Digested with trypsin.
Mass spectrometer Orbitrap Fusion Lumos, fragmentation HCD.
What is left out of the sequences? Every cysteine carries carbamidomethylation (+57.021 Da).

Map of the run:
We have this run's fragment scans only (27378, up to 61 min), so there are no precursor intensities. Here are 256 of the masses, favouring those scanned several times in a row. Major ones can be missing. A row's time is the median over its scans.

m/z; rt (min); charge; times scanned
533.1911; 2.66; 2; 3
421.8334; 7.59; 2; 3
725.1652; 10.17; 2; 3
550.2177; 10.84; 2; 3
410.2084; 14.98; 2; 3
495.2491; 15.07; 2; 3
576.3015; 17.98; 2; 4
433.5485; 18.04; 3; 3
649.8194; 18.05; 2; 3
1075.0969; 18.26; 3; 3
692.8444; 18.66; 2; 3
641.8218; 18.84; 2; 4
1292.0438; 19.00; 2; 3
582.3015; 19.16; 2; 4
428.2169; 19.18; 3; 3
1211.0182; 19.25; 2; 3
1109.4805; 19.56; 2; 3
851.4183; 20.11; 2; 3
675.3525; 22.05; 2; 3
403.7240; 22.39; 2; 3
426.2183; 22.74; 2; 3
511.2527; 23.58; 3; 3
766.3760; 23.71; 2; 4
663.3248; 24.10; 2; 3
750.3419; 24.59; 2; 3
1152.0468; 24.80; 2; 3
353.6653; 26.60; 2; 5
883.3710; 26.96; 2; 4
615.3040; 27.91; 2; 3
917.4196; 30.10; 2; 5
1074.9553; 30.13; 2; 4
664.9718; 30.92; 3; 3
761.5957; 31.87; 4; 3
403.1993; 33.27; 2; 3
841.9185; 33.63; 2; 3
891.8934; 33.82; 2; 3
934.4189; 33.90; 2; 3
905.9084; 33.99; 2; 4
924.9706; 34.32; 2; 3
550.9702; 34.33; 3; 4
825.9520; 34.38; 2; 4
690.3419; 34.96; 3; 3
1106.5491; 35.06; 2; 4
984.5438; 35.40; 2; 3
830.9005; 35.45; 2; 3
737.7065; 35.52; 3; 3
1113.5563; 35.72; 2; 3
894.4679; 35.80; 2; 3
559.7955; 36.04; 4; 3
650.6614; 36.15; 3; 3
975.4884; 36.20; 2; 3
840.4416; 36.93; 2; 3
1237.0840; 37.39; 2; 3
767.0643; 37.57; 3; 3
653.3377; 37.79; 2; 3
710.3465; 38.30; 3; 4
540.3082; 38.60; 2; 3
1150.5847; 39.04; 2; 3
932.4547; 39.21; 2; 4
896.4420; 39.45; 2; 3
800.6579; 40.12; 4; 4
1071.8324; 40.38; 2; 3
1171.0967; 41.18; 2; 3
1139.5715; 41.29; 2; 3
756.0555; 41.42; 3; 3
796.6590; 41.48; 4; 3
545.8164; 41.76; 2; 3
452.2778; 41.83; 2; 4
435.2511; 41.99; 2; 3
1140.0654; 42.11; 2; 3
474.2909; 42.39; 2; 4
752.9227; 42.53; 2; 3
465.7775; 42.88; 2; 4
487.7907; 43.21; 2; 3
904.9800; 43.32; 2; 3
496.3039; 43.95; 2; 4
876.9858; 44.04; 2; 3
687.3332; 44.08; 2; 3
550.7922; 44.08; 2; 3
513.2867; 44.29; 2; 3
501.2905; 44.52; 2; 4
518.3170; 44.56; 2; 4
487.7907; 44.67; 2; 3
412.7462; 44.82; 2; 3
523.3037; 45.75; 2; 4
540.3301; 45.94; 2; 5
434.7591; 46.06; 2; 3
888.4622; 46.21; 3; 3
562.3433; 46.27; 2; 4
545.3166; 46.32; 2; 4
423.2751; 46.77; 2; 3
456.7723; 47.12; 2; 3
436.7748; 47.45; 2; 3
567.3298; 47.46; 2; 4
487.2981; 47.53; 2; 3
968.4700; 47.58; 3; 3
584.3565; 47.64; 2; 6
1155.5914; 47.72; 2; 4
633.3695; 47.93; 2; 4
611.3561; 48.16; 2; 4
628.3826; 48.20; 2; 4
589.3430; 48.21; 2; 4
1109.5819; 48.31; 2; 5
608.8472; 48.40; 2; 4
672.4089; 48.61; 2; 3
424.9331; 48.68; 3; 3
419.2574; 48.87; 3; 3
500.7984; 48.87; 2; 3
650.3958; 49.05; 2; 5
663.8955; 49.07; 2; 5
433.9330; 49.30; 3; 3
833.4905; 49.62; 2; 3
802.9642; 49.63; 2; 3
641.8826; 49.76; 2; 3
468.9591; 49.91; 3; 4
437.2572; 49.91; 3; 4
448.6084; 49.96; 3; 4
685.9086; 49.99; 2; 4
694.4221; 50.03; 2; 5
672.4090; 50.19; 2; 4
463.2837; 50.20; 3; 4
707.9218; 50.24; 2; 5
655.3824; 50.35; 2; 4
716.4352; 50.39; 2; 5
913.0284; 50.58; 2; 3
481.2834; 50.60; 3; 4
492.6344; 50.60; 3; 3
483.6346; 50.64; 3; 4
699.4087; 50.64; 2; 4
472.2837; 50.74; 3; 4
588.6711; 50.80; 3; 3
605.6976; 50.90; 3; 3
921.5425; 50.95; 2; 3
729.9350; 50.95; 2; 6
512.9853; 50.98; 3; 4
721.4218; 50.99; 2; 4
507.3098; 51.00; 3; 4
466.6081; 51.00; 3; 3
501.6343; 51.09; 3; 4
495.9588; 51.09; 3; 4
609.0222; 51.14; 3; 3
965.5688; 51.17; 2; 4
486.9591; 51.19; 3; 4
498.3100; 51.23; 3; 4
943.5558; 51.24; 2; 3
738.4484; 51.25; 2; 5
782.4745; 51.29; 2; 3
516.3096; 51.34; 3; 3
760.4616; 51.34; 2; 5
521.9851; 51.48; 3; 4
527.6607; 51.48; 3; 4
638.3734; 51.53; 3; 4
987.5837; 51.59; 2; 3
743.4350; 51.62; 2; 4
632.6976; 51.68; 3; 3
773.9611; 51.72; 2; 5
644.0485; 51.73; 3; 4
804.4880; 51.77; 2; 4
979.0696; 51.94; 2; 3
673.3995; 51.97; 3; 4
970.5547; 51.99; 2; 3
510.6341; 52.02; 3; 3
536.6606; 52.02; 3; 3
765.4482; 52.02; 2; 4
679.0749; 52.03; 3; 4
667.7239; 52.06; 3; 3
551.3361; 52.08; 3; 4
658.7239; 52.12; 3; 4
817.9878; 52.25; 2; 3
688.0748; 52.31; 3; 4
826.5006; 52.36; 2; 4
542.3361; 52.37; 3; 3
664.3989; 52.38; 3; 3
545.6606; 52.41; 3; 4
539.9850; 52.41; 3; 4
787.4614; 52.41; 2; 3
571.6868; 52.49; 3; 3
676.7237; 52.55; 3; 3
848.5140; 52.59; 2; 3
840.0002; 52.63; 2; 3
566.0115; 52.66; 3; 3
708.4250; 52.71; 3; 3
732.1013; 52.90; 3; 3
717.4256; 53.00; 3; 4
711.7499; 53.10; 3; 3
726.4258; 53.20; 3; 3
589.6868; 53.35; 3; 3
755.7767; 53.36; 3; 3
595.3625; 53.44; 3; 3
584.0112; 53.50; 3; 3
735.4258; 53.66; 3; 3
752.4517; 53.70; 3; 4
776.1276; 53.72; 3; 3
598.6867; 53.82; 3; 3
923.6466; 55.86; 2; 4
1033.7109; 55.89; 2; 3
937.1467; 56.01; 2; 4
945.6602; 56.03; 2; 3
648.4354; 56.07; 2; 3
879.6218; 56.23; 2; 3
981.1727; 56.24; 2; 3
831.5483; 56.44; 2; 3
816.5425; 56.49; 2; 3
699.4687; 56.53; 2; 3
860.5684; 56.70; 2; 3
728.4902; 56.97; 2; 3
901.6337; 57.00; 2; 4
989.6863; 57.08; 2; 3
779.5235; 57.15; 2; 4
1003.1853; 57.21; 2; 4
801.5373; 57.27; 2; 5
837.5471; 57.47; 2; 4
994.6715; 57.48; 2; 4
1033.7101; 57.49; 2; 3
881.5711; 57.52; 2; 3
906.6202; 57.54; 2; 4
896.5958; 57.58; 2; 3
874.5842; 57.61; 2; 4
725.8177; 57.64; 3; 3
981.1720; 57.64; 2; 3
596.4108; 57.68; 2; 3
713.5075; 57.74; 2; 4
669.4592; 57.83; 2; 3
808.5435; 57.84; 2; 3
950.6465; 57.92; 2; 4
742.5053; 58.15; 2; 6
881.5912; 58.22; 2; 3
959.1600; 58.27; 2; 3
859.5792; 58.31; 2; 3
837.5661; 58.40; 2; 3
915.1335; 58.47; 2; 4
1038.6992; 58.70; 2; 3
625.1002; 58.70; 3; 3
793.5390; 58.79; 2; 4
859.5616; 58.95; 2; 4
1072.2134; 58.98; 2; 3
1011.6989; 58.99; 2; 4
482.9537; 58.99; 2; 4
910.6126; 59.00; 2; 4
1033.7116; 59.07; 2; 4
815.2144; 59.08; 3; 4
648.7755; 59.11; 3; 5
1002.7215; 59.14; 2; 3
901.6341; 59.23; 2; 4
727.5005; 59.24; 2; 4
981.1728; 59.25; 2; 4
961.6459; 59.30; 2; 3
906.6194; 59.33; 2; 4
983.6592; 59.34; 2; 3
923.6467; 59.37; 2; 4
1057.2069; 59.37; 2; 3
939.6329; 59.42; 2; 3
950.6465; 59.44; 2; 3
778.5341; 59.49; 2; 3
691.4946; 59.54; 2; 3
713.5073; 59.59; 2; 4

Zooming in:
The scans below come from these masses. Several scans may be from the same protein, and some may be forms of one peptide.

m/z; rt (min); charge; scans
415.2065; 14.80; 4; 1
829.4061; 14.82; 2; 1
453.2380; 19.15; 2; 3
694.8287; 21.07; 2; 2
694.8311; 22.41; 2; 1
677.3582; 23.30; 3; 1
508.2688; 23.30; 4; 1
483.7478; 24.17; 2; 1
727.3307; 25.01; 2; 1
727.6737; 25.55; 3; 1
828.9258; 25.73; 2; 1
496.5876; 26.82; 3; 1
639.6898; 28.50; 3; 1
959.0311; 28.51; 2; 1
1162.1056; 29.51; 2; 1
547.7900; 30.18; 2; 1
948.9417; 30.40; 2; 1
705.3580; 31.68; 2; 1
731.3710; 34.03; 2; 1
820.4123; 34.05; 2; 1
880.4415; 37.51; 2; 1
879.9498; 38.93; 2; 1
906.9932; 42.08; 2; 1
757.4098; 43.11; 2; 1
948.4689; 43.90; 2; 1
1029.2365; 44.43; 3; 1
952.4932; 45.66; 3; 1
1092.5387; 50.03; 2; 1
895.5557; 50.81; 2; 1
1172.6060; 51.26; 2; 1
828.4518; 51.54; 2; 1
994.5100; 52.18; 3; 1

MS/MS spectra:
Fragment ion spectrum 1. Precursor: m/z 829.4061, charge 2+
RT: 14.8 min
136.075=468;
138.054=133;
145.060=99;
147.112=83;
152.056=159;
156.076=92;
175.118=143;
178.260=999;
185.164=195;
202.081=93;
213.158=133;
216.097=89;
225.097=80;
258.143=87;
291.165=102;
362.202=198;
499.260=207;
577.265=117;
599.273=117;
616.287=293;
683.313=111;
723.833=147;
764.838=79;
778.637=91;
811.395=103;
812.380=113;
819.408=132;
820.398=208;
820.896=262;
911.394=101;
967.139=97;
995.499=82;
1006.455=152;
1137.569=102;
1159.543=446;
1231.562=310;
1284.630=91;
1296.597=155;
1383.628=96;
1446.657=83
Peak identities: y1 = 147.11, y3 = 362.20, y4 = 499.26, y8 = 995.50, y10 = 1137.57, y11 = 1284.63, b9 = 819.41, b12 = 1159.54, b13 = 1296.60, b14 = 1383.63, y2-NH3 = 258.14, b14-H2O^2 = 683.31, precursor-H2O^2 = 820.40, precursor-NH3^2 = 820.90, GGT internal = 216.10
Shortlist:
  GGGTTFAARPQDHSQK	99%

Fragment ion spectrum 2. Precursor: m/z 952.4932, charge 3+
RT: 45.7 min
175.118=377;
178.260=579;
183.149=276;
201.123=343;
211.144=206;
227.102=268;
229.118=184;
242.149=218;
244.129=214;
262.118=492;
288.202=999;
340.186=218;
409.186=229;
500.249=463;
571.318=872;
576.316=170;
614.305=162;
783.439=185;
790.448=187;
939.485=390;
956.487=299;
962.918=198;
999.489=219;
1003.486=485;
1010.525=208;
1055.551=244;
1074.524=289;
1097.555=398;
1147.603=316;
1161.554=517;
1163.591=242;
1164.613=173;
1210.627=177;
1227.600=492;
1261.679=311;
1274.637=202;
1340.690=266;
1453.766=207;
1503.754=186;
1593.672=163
Peak identities: y1 = 175.12, y2 = 288.20, y5 = 571.32, y9 = 1003.49, y10 = 1074.52, y11 = 1161.55, y12 = 1274.64, b2 = 229.12, b8 = 956.49, b9 = 1055.55, b11 = 1227.60, b11^2 = 614.31, b12 = 1340.69, b13 = 1453.77, y9-CH4SO = 939.49, y10-CH4SO = 1010.53, y11-CH4SO = 1097.56, a2 = 201.12, IP-CO internal = 183.15, IP internal = 211.14, IQ internal = 242.15
Shortlist:
  EVPM[+15.9949]RDLVVGDIIQLSAGDM[+15.9949]IPADIR	99%

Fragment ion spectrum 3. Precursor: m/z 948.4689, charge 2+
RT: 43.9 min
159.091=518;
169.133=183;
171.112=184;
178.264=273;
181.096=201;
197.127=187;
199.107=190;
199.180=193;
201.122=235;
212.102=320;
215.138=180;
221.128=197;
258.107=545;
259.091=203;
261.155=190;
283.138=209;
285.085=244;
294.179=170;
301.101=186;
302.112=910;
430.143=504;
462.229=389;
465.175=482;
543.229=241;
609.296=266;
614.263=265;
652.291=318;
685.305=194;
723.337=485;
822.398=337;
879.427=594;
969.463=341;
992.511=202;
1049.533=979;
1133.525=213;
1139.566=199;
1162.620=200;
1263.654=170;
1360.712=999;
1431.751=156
Peak identities: y3 = 261.16, y6 = 462.23, y7 = 609.30, y8 = 723.34, y10 = 879.43, y11 = 992.51, y12 = 1049.53, y13 = 1162.62, y14 = 1263.65, y15 = 1360.71, y16 = 1431.75, b2 = 302.11, b3 = 465.18, IG internal = 171.11, PT-H2O internal = 181.10, TI-H2O internal = 197.13, PT internal = 199.11, TI internal = 215.14, imm(W) = 159.09
Shortlist:
  WDYAPTIGLGVNFGGSGGK	99%

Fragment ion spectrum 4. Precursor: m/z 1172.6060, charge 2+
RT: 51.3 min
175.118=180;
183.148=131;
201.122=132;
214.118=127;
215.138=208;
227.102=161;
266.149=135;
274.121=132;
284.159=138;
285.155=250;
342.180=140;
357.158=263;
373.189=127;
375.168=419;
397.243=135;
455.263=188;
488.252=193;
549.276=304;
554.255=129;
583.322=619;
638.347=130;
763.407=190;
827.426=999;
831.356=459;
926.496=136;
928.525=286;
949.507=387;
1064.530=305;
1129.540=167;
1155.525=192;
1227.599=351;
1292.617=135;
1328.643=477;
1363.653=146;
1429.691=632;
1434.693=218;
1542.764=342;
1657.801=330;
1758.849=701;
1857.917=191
Peak identities: y1 = 175.12, y12 = 1292.62, y13 = 1363.65, y14 = 1434.69, b2 = 214.12, b3 = 285.16
Shortlist:
  VNAISPDVIAAFNAALDQATADR as its M+1 isotope	85%
  something unlisted	15%

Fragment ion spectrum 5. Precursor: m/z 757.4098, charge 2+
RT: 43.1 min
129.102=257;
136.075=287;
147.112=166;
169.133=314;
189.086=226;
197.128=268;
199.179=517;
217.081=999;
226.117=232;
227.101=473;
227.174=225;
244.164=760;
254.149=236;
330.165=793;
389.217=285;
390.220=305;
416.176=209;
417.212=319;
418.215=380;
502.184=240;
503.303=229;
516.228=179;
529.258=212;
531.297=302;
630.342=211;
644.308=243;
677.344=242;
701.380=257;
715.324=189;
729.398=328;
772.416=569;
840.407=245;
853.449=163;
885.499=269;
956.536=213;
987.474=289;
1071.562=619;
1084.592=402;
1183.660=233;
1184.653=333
Peak identities: y1 = 147.11, y2 = 244.16, y6 = 630.34, y7 = 701.38, y8 = 772.42, y9 = 885.50, y10 = 956.54, y11 = 1071.56, y12 = 1184.65, b2 = 217.08, b3 = 330.17, y1-H2O = 129.10, a2 = 189.09, LI-CO internal = 199.18, LI internal = 227.17
Shortlist:
  SELIDAIAASADLPK	99%

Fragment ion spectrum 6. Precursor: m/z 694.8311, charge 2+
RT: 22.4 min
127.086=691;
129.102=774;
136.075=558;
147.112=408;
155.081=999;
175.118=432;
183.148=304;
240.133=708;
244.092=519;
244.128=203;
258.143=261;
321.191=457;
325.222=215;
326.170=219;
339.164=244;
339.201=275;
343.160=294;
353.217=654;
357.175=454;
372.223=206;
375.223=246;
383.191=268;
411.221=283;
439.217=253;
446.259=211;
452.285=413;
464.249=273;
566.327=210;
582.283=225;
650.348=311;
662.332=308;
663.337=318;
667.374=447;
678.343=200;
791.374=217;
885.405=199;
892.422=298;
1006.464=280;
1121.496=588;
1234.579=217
Peak identities: y1 = 147.11, y3 = 375.22, y4 = 446.26, y6 = 662.33, y7 = 791.37, y8 = 892.42, y9 = 1006.46, y10 = 1121.50, y11 = 1234.58, b2 = 155.08, b4 = 383.19, y1-H2O = 129.10, y2-H2O = 258.14, a2 = 127.09, PLN[+0.9840] internal = 326.17, LN[+0.9840]N internal = 343.16
Shortlist:
  GPLN[+0.9840]NTETDAVEK	99%

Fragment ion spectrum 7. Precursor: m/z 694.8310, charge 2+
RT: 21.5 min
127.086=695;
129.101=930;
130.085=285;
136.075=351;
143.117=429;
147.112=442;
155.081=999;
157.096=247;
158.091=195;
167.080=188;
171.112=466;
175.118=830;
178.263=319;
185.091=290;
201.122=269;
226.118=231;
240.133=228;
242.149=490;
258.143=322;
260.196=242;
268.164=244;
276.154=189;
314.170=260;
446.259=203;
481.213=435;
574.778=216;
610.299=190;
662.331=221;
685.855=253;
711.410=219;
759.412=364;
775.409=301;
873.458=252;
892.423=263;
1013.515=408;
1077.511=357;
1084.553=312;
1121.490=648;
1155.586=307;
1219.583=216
The same precursor as scan 6. A modification may sit on another residue here, which would move the fragments between the two sites. Recurring here: scan 6's b2, y1, y4, y6, y8 and y10.
Peak identities: y1 = 147.11, y2 = 276.15, y4 = 446.26, y6 = 662.33, y8 = 892.42, y10 = 1121.49, b2 = 155.08, b3 = 268.16, y1-H2O = 129.10, y1-NH3 = 130.09, y2-H2O = 258.14, a2 = 127.09
Shortlist:
  GPLNN[+0.9840]TETDAVEK	50%
  GPLN[+0.9840]NTETDAVEK	45%

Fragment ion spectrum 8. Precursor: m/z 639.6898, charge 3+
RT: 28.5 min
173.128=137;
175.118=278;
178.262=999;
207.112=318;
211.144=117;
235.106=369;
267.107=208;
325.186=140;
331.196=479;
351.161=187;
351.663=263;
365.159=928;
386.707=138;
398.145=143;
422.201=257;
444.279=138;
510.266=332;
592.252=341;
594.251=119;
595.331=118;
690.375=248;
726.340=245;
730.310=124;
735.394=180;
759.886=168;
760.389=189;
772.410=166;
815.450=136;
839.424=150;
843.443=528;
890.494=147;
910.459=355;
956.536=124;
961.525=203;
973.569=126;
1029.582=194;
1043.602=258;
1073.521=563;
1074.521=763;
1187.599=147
Peak identities: y7 = 690.38, y9 = 890.49, y10 = 961.53, b7 = 772.41, b7^2 = 386.71, b8 = 843.44, b9 = 956.54, b3-H2O^2 = 175.12, a8 = 815.45
Shortlist:
  RPIYAGNAIATVQSSAAVK	90%
Further peaks fit a co-eluting peptide: HEMPPHIYAITDTAYR (3+, m/z 638.98): b2 = 267.11, b3 = 398.15, y4 = 510.27, b5 = 592.25, y6 = 726.34, y7 = 839.42, y8 = 910.46, y9 = 1073.52

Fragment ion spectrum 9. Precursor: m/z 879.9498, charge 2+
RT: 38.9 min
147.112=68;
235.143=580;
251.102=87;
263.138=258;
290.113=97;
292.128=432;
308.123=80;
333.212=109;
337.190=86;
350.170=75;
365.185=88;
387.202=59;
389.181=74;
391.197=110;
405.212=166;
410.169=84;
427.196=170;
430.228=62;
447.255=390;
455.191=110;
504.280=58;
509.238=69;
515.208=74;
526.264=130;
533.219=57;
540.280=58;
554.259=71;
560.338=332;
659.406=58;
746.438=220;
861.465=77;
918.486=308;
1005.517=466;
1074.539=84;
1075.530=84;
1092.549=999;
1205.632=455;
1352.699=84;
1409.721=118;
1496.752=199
Peak identities: y1 = 147.11, y3 = 333.21, y4 = 447.26, y5 = 560.34, y6 = 659.41, y7 = 746.44, y8 = 861.47, y9 = 918.49, y10 = 1005.52, y11 = 1092.55, y12 = 1205.63, y13 = 1352.70, y14 = 1409.72, y15 = 1496.75, b2 = 263.14, b3 = 350.17, b5 = 554.26, y4-NH3 = 430.23, y11-H2O = 1074.54, y11-NH3 = 1075.53, b4-H2O = 389.18, a2 = 235.14, a5 = 526.26, YS internal = 251.10, YSG-H2O internal = 290.11, SGF internal = 292.13, YSG internal = 308.12, SGFL internal = 405.21, YSGF internal = 455.19
Shortlist:
  VYSGFLSSGDSVINSVK	99%

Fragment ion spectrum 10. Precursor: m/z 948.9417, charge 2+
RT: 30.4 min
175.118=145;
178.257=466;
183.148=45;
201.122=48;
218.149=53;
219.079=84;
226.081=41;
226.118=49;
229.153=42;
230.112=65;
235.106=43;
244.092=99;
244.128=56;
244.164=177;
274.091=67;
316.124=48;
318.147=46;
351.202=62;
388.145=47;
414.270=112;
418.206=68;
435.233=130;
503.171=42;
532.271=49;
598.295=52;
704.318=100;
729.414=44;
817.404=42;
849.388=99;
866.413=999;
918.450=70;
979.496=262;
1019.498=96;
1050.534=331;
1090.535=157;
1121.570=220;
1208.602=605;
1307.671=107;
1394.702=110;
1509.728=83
Peak identities: y1 = 175.12, y3 = 435.23, y4 = 598.30, y7 = 866.41, y8 = 979.50, y9 = 1050.53, y10 = 1121.57, y11 = 1208.60, y12 = 1307.67, y13 = 1394.70, y14 = 1509.73, b4 = 388.15, b5 = 503.17, y3-NH3 = 418.21, y7-NH3 = 849.39, NE-H2O internal = 226.08, SAA internal = 230.11, NE internal = 244.09
Shortlist:
  GSNEDSVSAALPGNYPYR	99%

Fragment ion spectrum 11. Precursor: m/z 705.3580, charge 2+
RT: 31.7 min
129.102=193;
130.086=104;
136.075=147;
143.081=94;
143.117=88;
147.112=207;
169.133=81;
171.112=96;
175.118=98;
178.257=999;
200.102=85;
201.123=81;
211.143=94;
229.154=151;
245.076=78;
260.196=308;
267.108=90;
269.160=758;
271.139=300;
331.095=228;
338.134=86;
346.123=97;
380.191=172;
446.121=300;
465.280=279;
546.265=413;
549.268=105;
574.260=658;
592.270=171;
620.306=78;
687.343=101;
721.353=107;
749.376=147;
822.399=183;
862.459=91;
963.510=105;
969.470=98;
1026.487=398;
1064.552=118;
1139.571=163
Peak identities: y1 = 147.11, y4 = 549.27, y5 = 620.31, y6 = 721.35, y7 = 822.40, y8 = 969.47, y9 = 1026.49, y10 = 1139.57, b2 = 143.08, b3 = 271.14, y1-H2O = 129.10, y1-NH3 = 130.09
Shortlist:
  AAQLGFTTACIEK	98%
Further peaks fit a co-eluting peptide: ASGMTTLSAELSSR (2+, m/z 705.85): y1 = 175.12, y7 = 749.38, y8 = 862.46, y9 = 963.51, y10 = 1064.55

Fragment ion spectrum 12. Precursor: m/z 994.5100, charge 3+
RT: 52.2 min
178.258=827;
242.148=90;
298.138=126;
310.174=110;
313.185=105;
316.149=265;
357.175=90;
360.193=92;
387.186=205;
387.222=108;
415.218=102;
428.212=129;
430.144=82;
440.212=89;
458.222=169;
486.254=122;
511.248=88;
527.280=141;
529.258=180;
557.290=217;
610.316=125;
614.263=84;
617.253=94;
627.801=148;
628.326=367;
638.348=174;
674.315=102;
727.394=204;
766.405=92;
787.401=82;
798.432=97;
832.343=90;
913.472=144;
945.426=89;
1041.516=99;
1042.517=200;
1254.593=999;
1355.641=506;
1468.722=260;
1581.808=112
Peak identities: y2 = 310.17, y5 = 638.35, y6 = 766.41, y7 = 913.47, y8 = 1042.52, y10 = 1254.59, y10^2 = 627.80, y11 = 1355.64, y12 = 1468.72, y13 = 1581.81, b3 = 316.15, b4 = 415.22, b5 = 486.25, b6 = 557.29, b7 = 628.33, b8 = 727.39, b9 = 798.43, b12 = 1041.52, b3-H2O = 298.14, b7-H2O = 610.32, a4 = 387.22, QL internal = 242.15, VAAA internal = 313.19, DVAA internal = 357.18, LVM[+15.9949] internal = 360.19, TDVA internal = 387.19, PDEFQ internal = 617.25
Shortlist:
  VTDVAAAVAGADLVM[+15.9949]ILTPDEFQSQLYK	99%

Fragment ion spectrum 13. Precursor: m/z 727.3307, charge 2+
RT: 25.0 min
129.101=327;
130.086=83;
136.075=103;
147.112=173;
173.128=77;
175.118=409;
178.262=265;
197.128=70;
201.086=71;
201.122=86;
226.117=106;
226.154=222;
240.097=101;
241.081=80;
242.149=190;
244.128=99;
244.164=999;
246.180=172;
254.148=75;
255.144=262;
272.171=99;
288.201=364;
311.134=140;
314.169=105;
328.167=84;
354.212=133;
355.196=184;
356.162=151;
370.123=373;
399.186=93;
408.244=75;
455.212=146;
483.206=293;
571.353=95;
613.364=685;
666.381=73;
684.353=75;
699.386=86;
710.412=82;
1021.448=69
Peak identities: y1 = 175.12, y11 = 1021.45, a2 = 201.12
Shortlist:
  LDGFSGSVADSGEGR	40%
  something unlisted	60%

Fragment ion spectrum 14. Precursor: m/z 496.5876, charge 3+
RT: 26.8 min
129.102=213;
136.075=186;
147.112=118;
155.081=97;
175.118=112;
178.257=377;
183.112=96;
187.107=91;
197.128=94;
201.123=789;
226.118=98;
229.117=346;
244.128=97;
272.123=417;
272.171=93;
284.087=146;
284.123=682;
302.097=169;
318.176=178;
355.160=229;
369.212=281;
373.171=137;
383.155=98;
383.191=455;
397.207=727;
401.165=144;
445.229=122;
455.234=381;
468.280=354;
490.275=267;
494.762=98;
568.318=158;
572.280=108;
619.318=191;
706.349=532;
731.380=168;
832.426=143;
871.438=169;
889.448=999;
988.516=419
Peak identities: y1 = 147.11, y3 = 318.18, y4 = 455.23, y5 = 568.32, y6 = 731.38, y7 = 832.43, y8 = 889.45, y8^2 = 445.23, y9 = 988.52, y9^2 = 494.76, b2 = 229.12, b4 = 401.17, y1-H2O = 129.10, y2-NH3 = 244.13, y8-H2O = 871.44, b4-H2O = 383.16, a2 = 201.12, a4 = 373.17, GDV internal = 272.12, EGD-H2O internal = 284.09, EGD internal = 302.10, imm(Y) = 136.08
Shortlist:
  VEGDVVGTYLHGNK	99%

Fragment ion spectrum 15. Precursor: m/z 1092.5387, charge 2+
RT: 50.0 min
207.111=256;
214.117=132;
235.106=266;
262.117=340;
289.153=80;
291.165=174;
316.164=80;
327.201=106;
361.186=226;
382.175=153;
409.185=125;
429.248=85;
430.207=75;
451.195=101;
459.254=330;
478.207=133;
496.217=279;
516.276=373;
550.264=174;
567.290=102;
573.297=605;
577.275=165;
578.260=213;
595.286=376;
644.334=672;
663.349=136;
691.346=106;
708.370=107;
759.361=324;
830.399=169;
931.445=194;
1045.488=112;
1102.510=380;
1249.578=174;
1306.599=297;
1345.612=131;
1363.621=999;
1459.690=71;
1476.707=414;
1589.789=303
Peak identities: y3 = 291.17, y5 = 459.25, y6 = 516.28, y7 = 573.30, y8 = 644.33, y9 = 759.36, y10 = 830.40, y11 = 931.45, y12 = 1045.49, y13 = 1102.51, y14 = 1249.58, y15 = 1306.60, y16 = 1363.62, y17 = 1476.71, y18 = 1589.79, b2 = 235.11, b3 = 382.18, b4 = 496.22, b5 = 595.29, b6 = 708.37, y16-H2O = 1345.61, y17-NH3 = 1459.69, b4-H2O = 478.21, b5-H2O = 577.28, b5-NH3 = 578.26, b6-NH3 = 691.35, a2 = 207.11, a5 = 567.29, NV internal = 214.12, FN internal = 262.12, NVL internal = 327.20, FNV internal = 361.19, FFN internal = 409.19
Shortlist:
  SFFNVLLGGFGNTADAGGPAGSK	99%

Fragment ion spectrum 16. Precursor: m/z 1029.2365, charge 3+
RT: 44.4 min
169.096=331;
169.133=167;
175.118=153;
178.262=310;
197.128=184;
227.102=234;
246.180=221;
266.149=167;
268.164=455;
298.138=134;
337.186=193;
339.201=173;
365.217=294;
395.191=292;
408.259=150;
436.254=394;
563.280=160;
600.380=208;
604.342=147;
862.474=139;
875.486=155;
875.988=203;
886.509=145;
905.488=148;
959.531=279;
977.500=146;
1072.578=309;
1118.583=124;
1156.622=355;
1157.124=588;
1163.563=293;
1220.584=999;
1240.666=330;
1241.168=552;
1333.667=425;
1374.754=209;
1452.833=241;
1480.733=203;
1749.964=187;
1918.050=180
Peak identities: y2 = 246.18, y13 = 1452.83, y16 = 1749.96, y16^2 = 875.49, y18 = 1918.05, y18^2 = 959.53, y20^2 = 1072.58, y22^2 = 1156.62, y24^2 = 1240.67, b3 = 268.16, b4 = 339.20, b5 = 436.25, a5 = 408.26, PAP internal = 266.15, APE internal = 298.14, APAP internal = 337.19, PAPV internal = 365.22, PAPE internal = 395.19, PAPAPE internal = 563.28, y16^2 isotope = 875.99, y22^2 isotope = 1157.12, y24^2 isotope = 1241.17
Shortlist:
  VAPAPVAPAPAPEPAPEAPVAEVVRVELDVK	90%

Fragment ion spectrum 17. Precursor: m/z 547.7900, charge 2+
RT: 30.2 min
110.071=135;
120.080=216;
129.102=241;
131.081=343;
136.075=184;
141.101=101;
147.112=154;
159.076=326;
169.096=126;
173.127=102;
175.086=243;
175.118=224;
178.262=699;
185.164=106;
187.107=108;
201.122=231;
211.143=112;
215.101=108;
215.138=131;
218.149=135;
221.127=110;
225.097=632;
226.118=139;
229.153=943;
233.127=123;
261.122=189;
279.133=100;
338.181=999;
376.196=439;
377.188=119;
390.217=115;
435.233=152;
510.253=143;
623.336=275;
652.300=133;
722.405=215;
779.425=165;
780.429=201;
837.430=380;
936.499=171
Peak identities: y1 = 147.11, y2 = 218.15, y4 = 510.25, y5 = 623.34, y6 = 722.41, y7 = 837.43, y8 = 936.50, b2 = 159.08, y1-H2O = 129.10, y2-NH3 = 201.12, a2 = 131.08, imm(Y) = 136.08
Shortlist:
  SAVDVLYEAK	99%

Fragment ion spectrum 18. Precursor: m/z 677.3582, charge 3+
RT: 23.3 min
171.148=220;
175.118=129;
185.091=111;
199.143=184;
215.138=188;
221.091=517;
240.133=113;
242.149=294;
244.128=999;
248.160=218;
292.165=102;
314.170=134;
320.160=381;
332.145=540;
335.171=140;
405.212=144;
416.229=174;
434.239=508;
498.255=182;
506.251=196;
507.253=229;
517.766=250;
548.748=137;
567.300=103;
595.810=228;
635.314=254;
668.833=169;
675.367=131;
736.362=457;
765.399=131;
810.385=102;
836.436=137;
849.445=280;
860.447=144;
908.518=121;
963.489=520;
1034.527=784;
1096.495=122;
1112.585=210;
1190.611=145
Peak identities: y2 = 248.16, y7 = 675.37, y9 = 860.45, y15^2 = 810.39, b2 = 199.14, y5-H2O^2 = 244.13, a2 = 171.15
Shortlist:
  VVVLHDKDTYGQGLADATK	90%

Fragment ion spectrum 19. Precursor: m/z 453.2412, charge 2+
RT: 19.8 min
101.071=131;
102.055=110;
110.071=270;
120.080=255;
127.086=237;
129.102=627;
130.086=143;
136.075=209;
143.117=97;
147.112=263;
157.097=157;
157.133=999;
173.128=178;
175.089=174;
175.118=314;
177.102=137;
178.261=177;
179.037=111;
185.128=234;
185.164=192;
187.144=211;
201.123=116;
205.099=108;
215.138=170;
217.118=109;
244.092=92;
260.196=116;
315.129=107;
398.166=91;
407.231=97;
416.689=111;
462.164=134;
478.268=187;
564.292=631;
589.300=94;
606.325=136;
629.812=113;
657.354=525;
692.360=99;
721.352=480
Peak identities: y1 = 147.11, y2 = 260.20, y3 = 407.23, y4 = 478.27, y5 = 606.33, y6 = 721.35, b2 = 185.13, y1-H2O = 129.10, y1-NH3 = 130.09, y5-NH3 = 589.30, y6-CH4SO = 657.35, a2 = 157.13, DQA internal = 315.13, DQAM[+15.9949] internal = 462.16, imm(Q) = 101.07
Shortlist:
  ALDQAM[+15.9949]IK	99%

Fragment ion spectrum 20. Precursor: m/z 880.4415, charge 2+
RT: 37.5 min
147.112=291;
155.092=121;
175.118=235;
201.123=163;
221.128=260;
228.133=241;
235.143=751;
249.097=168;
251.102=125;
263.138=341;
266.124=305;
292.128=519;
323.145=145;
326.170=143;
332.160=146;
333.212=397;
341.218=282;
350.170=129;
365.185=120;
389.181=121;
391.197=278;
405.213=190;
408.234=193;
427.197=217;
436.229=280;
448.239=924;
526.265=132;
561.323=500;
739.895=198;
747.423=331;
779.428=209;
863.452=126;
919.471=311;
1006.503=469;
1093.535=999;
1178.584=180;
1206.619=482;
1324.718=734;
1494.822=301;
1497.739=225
Against scan 9, this peptide measures about 0.98 Da heavier. Recurring here: scan 9's b2, b3, y1 and y3. Shifted by that mass: that scan's y4 to 448.24, y5 to 561.32, y7 to 747.42, y9 to 919.47, y10 to 1006.50.
Peak identities: y1 = 147.11, y3 = 333.21, y4 = 448.24, y5 = 561.32, y7 = 747.42, y9 = 919.47, y10 = 1006.50, y11 = 1093.54, y12 = 1206.62, y15 = 1497.74, b2 = 263.14, b3 = 350.17, b3-H2O = 332.16, b4-H2O = 389.18, a2 = 235.14, LS internal = 201.12, YS internal = 251.10, SGF internal = 292.13, SGFL internal = 405.21
Shortlist:
  VYSGFLSSGDSVIN[+0.9840]SVK	99%

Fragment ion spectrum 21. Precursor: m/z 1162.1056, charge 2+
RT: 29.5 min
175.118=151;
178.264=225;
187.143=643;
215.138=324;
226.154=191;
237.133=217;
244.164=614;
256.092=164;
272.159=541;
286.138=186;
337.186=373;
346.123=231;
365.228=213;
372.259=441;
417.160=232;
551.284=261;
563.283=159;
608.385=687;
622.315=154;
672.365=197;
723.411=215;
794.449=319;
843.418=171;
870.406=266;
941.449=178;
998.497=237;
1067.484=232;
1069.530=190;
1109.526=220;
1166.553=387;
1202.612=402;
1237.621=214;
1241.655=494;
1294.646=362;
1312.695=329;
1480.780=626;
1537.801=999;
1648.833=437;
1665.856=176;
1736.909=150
Peak identities: y2 = 244.16, y3 = 372.26, y5 = 608.39, y6 = 723.41, y7 = 794.45, y11 = 1241.66, y12 = 1312.70, y14 = 1480.78, y15 = 1537.80, y16 = 1665.86, y17 = 1736.91, b2 = 215.14, b3 = 272.16, b9 = 843.42, y2-H2O = 226.15, y16-NH3 = 1648.83, a2 = 187.14, HV internal = 237.13, GLD internal = 286.14, HVK internal = 365.23
Shortlist:
  TIGLDSAQGPAAGNYIADHVKPK	99%

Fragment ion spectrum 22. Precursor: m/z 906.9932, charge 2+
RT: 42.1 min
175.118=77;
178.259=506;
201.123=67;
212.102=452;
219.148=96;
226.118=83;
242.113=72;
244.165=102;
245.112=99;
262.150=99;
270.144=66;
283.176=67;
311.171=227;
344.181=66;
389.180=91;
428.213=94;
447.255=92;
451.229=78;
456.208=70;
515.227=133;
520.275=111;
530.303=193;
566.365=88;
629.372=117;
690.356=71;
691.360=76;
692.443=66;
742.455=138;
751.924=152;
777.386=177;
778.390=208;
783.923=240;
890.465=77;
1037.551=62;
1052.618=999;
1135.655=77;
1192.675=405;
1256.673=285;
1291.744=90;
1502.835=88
Peak identities: y1 = 175.12, y5 = 530.30, y6 = 629.37, y7 = 742.46, y10 = 1052.62, y12 = 1256.67, y15^2 = 783.92, y11-CH4SO = 1135.66, y12-CH4SO = 1192.68, y13-CH4SO = 1291.74, y15-CH4SO = 1502.84, y15-CH4SO^2 = 751.92, a2 = 219.15, PNV internal = 311.17, PNVGM[+15.9949] internal = 515.23
Shortlist:
  VFPNVGM[+15.9949]PNVLVGLQGR	90%

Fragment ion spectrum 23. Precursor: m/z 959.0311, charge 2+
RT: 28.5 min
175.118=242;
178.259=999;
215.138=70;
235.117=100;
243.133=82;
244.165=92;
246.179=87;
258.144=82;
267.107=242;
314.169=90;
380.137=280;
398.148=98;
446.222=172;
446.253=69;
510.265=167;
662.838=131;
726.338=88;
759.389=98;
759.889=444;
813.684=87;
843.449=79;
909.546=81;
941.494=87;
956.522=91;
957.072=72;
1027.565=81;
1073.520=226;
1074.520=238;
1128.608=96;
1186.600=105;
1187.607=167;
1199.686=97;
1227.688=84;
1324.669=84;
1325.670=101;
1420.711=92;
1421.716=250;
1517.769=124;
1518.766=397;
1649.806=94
Peak identities: y2 = 246.18, b8 = 843.45, b9 = 956.52, b10 = 1027.57, b11 = 1128.61, b12 = 1227.69, a12 = 1199.69
Shortlist:
  RPIYAGNAIATVQSSAAVK	90%
Further peaks fit a co-eluting peptide: HEMPPHIYAITDTAYR (2+, m/z 957.96): y1 = 175.12, b2 = 267.11, b3 = 398.15, y4 = 510.27, y6 = 726.34, y9 = 1073.52, y10 = 1186.60, y12 = 1420.71, y13 = 1517.77

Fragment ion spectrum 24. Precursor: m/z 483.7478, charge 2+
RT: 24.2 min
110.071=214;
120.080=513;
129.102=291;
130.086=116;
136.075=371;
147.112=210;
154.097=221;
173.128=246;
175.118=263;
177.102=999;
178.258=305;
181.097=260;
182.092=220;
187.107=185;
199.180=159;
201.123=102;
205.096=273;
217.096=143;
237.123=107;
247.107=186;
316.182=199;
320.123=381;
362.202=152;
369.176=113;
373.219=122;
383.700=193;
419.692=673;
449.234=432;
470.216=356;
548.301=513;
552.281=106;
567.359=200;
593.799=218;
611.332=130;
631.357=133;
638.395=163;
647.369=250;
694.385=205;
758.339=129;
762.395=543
Peak identities: y1 = 147.11, y4 = 362.20, y5 = 449.23, y6 = 548.30, y7 = 647.37, y8 = 762.40, b2 = 205.10, b3 = 320.12, y1-H2O = 129.10, y1-NH3 = 130.09, a2 = 177.10, VS internal = 187.11, imm(F) = 120.08
Shortlist:
  GFDVVSGGTK	99%

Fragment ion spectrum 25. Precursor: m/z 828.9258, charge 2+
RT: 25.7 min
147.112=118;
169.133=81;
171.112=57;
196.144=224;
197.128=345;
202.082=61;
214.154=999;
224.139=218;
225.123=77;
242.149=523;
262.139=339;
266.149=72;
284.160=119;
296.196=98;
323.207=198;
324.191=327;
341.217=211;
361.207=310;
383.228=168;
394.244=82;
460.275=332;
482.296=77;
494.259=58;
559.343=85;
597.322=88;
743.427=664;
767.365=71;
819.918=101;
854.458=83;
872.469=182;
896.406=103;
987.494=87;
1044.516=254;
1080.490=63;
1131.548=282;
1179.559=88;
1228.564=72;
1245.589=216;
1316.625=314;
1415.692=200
Peak identities: y1 = 147.11, y2 = 262.14, y3 = 361.21, y4 = 460.28, y5 = 559.34, y7 = 743.43, y8 = 872.47, y9 = 987.49, y10 = 1044.52, y11 = 1131.55, y12 = 1245.59, y13 = 1316.63, y14 = 1415.69, b2 = 242.15, b3 = 341.22, y8-H2O = 854.46, y12-NH3 = 1228.56, b2-H2O = 224.14, b2-NH3 = 225.12, b3-H2O = 323.21, b3-NH3 = 324.19, b4-H2O = 394.24, b8-H2O = 767.37, b9-H2O = 896.41, b11-H2O = 1080.49, b12-H2O = 1179.56, a2 = 214.15, precursor-H2O^2 = 819.92, VA internal = 171.11, NS internal = 202.08, PSV-H2O internal = 266.15, PSV internal = 284.16, PSVV internal = 383.23, PSVVV internal = 482.30, PSVVVD internal = 597.32
Shortlist:
  QIVANSGDEPSVVVDK	99%

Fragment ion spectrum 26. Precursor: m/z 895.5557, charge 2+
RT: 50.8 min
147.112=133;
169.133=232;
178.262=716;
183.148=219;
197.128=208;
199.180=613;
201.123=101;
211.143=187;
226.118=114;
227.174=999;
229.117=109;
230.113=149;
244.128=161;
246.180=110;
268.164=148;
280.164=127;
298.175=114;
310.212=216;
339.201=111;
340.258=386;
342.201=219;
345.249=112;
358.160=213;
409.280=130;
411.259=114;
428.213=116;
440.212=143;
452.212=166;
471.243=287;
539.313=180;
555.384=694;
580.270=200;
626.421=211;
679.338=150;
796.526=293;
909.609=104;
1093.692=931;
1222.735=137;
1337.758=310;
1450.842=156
Peak identities: y1 = 147.11, y2 = 246.18, y3 = 345.25, y5 = 555.38, y6 = 626.42, y8 = 796.53, y9 = 909.61, y11 = 1093.69, y12 = 1222.74, y13 = 1337.76, y14 = 1450.84, b2 = 227.17, b3 = 340.26, a2 = 199.18, PI-CO internal = 183.15, SL internal = 201.12, PI internal = 211.14, LD internal = 229.12, PSL-H2O internal = 280.16, PSL internal = 298.18, PIV internal = 310.21, GLAP internal = 339.20, LLD internal = 342.20, LDE internal = 358.16, PIVV internal = 409.28, LLDE internal = 471.24, PSLGLA internal = 539.31
Shortlist:
  LLLLDEPSLGLAPIVVK	99%

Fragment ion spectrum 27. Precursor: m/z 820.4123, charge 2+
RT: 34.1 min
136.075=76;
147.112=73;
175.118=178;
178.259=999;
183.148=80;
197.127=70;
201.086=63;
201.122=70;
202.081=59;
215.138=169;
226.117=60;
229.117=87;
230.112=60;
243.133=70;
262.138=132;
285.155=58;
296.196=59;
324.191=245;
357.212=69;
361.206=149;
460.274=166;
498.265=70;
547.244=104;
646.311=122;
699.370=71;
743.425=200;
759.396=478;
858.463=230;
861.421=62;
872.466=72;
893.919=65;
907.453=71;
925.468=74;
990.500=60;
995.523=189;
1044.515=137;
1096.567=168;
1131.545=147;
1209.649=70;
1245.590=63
Compared with scan 25, this peptide measures about 17.03 Da lighter. Recurring here: scan 25's y2, y3, y4, y7, y8, y10, y11 and y12. Moved by the same mass: scan 25's b3 to 324.19.
Peak identities: y1 = 147.11, y2 = 262.14, y3 = 361.21, y4 = 460.27, y7 = 743.43, y8 = 872.47, y10 = 1044.52, y11 = 1131.55, y12 = 1245.59, b3 = 324.19, a2 = 197.13, a3 = 296.20, VAN internal = 285.16
Shortlist:
  [-17.0265]-QIVANSGDEPSVVVDK	99%

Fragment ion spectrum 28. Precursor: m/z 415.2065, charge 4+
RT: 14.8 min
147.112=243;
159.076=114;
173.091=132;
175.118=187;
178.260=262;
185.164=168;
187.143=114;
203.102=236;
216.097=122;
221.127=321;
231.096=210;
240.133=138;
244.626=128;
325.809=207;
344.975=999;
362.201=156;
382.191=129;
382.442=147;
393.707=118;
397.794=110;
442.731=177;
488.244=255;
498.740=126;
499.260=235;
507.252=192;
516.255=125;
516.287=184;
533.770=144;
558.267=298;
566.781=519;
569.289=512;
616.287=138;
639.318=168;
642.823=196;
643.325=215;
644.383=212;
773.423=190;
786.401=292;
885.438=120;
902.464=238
The same neutral mass as scan 1, in a different charge state and at about the same time. Recurring here: that scan's y1, y3 and y4.
Peak identities: y1 = 147.11, y3 = 362.20, y4 = 499.26, y9^2 = 533.77, y10^2 = 569.29, y11^2 = 642.82, y3-NH3^2 = 173.09, y11^2 isotope = 643.33
Shortlist:
  GGGTTFAARPQDHSQK	90%

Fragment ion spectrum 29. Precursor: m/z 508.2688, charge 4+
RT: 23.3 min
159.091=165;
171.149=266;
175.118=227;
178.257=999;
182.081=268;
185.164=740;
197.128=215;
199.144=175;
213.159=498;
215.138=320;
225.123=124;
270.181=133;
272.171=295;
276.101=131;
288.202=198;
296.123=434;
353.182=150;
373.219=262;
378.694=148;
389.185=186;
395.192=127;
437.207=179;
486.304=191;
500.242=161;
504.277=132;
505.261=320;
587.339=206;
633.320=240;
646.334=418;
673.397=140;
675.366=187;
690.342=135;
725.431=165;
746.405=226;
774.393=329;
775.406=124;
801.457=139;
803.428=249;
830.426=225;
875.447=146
Peak identities: y5 = 505.26, y7 = 675.37, y8 = 803.43, b2 = 199.14, b9^2 = 504.28, a2 = 171.15
Shortlist:
  VVVLHDKDTYGQGLADATK	90%

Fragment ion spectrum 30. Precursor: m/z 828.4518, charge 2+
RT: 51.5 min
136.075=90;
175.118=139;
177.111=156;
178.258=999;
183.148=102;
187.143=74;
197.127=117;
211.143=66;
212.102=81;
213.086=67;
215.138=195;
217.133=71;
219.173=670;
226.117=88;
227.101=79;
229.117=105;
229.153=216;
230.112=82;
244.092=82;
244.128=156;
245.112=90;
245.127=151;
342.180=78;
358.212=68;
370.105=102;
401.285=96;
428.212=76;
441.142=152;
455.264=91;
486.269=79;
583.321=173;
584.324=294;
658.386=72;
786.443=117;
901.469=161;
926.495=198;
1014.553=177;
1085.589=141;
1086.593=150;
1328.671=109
Peak identities: y1 = 175.12, y3 = 401.29, y6 = 658.39, y7 = 786.44, y8 = 901.47, y9 = 1014.55, y10 = 1085.59, y12 = 1328.67, b2 = 215.14, b2-H2O = 197.13, a2 = 187.14, LDQA internal = 428.21, y10 isotope = 1086.59
Shortlist:
  LTLDQALDQAADLLR	99%

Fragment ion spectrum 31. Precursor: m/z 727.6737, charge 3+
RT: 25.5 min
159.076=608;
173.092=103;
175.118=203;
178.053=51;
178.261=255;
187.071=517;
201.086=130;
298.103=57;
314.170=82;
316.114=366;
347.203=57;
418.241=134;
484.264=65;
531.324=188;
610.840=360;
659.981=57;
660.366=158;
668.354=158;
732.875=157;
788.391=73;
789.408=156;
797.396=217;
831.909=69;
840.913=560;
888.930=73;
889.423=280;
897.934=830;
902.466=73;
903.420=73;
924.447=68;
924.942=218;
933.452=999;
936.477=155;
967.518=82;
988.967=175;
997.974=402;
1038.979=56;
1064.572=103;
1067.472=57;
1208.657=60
Peak identities: y1 = 175.12, y3 = 347.20, y4 = 418.24, y5 = 531.32, y6 = 660.37, y7 = 789.41, y8 = 936.48, y9 = 1064.57, y10^2 = 610.84, y11^2 = 668.35, y12^2 = 732.88, y13^2 = 797.40, y14^2 = 840.91, y15^2 = 897.93, y16^2 = 933.45, y17^2 = 997.97, b2 = 187.07, b3 = 316.11, y13-H2O^2 = 788.39, y14-H2O^2 = 831.91, y15-H2O^2 = 888.93, y15-NH3^2 = 889.42, y16-H2O^2 = 924.45, y16-NH3^2 = 924.94, y17-H2O^2 = 988.97, b3-H2O = 298.10, a2 = 159.08, AT internal = 173.09, AE internal = 201.09, ELA internal = 314.17
Shortlist:
  DAEANSEEDRKFEELATAR	99%

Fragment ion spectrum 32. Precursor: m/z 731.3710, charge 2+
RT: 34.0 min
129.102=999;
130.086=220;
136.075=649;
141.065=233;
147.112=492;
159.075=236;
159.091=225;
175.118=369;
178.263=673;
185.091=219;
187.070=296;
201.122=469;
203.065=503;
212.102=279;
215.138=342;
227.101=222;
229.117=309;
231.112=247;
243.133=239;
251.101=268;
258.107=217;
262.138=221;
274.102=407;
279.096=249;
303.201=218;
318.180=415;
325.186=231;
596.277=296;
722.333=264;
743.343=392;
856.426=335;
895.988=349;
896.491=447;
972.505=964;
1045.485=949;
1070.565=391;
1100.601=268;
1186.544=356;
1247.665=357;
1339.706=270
Peak identities: y1 = 175.12, y9 = 1045.49, b3 = 318.18
Shortlist:
  FGLVPTEVNDNTR	90%

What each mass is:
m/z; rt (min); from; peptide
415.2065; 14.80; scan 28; GGGTTFAARPQDHSQK
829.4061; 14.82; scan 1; GGGTTFAARPQDHSQK
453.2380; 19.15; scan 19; ALDQAM[+15.9949]IK
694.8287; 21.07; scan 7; GPLNN[+0.9840]TETDAVEK (site uncertain)
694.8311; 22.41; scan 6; GPLN[+0.9840]NTETDAVEK
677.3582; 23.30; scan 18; VVVLHDKDTYGQGLADATK
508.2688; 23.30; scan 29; VVVLHDKDTYGQGLADATK
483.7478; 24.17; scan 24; GFDVVSGGTK
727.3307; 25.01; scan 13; LDGFSGSVADSGEGR (only a guess)
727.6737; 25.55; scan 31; DAEANSEEDRKFEELATAR
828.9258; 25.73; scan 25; QIVANSGDEPSVVVDK
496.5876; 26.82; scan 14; VEGDVVGTYLHGNK
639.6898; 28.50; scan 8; RPIYAGNAIATVQSSAAVK
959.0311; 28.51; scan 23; RPIYAGNAIATVQSSAAVK
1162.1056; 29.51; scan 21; TIGLDSAQGPAAGNYIADHVKPK
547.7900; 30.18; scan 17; SAVDVLYEAK
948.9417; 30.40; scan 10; GSNEDSVSAALPGNYPYR
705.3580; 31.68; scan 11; AAQLGFTTACIEK
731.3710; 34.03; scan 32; FGLVPTEVNDNTR
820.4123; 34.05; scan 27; [-17.0265]-QIVANSGDEPSVVVDK
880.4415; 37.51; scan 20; VYSGFLSSGDSVIN[+0.9840]SVK
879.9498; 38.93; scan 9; VYSGFLSSGDSVINSVK
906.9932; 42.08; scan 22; VFPNVGM[+15.9949]PNVLVGLQGR
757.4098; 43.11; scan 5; SELIDAIAASADLPK
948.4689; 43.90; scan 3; WDYAPTIGLGVNFGGSGGK
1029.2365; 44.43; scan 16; VAPAPVAPAPAPEPAPEAPVAEVVRVELDVK
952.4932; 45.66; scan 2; EVPM[+15.9949]RDLVVGDIIQLSAGDM[+15.9949]IPADIR
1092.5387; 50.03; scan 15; SFFNVLLGGFGNTADAGGPAGSK
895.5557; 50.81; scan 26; LLLLDEPSLGLAPIVVK
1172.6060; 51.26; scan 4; VNAISPDVIAAFNAALDQATADR as its M+1 isotope
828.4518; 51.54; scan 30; LTLDQALDQAADLLR
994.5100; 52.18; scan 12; VTDVAAAVAGADLVM[+15.9949]ILTPDEFQSQLYK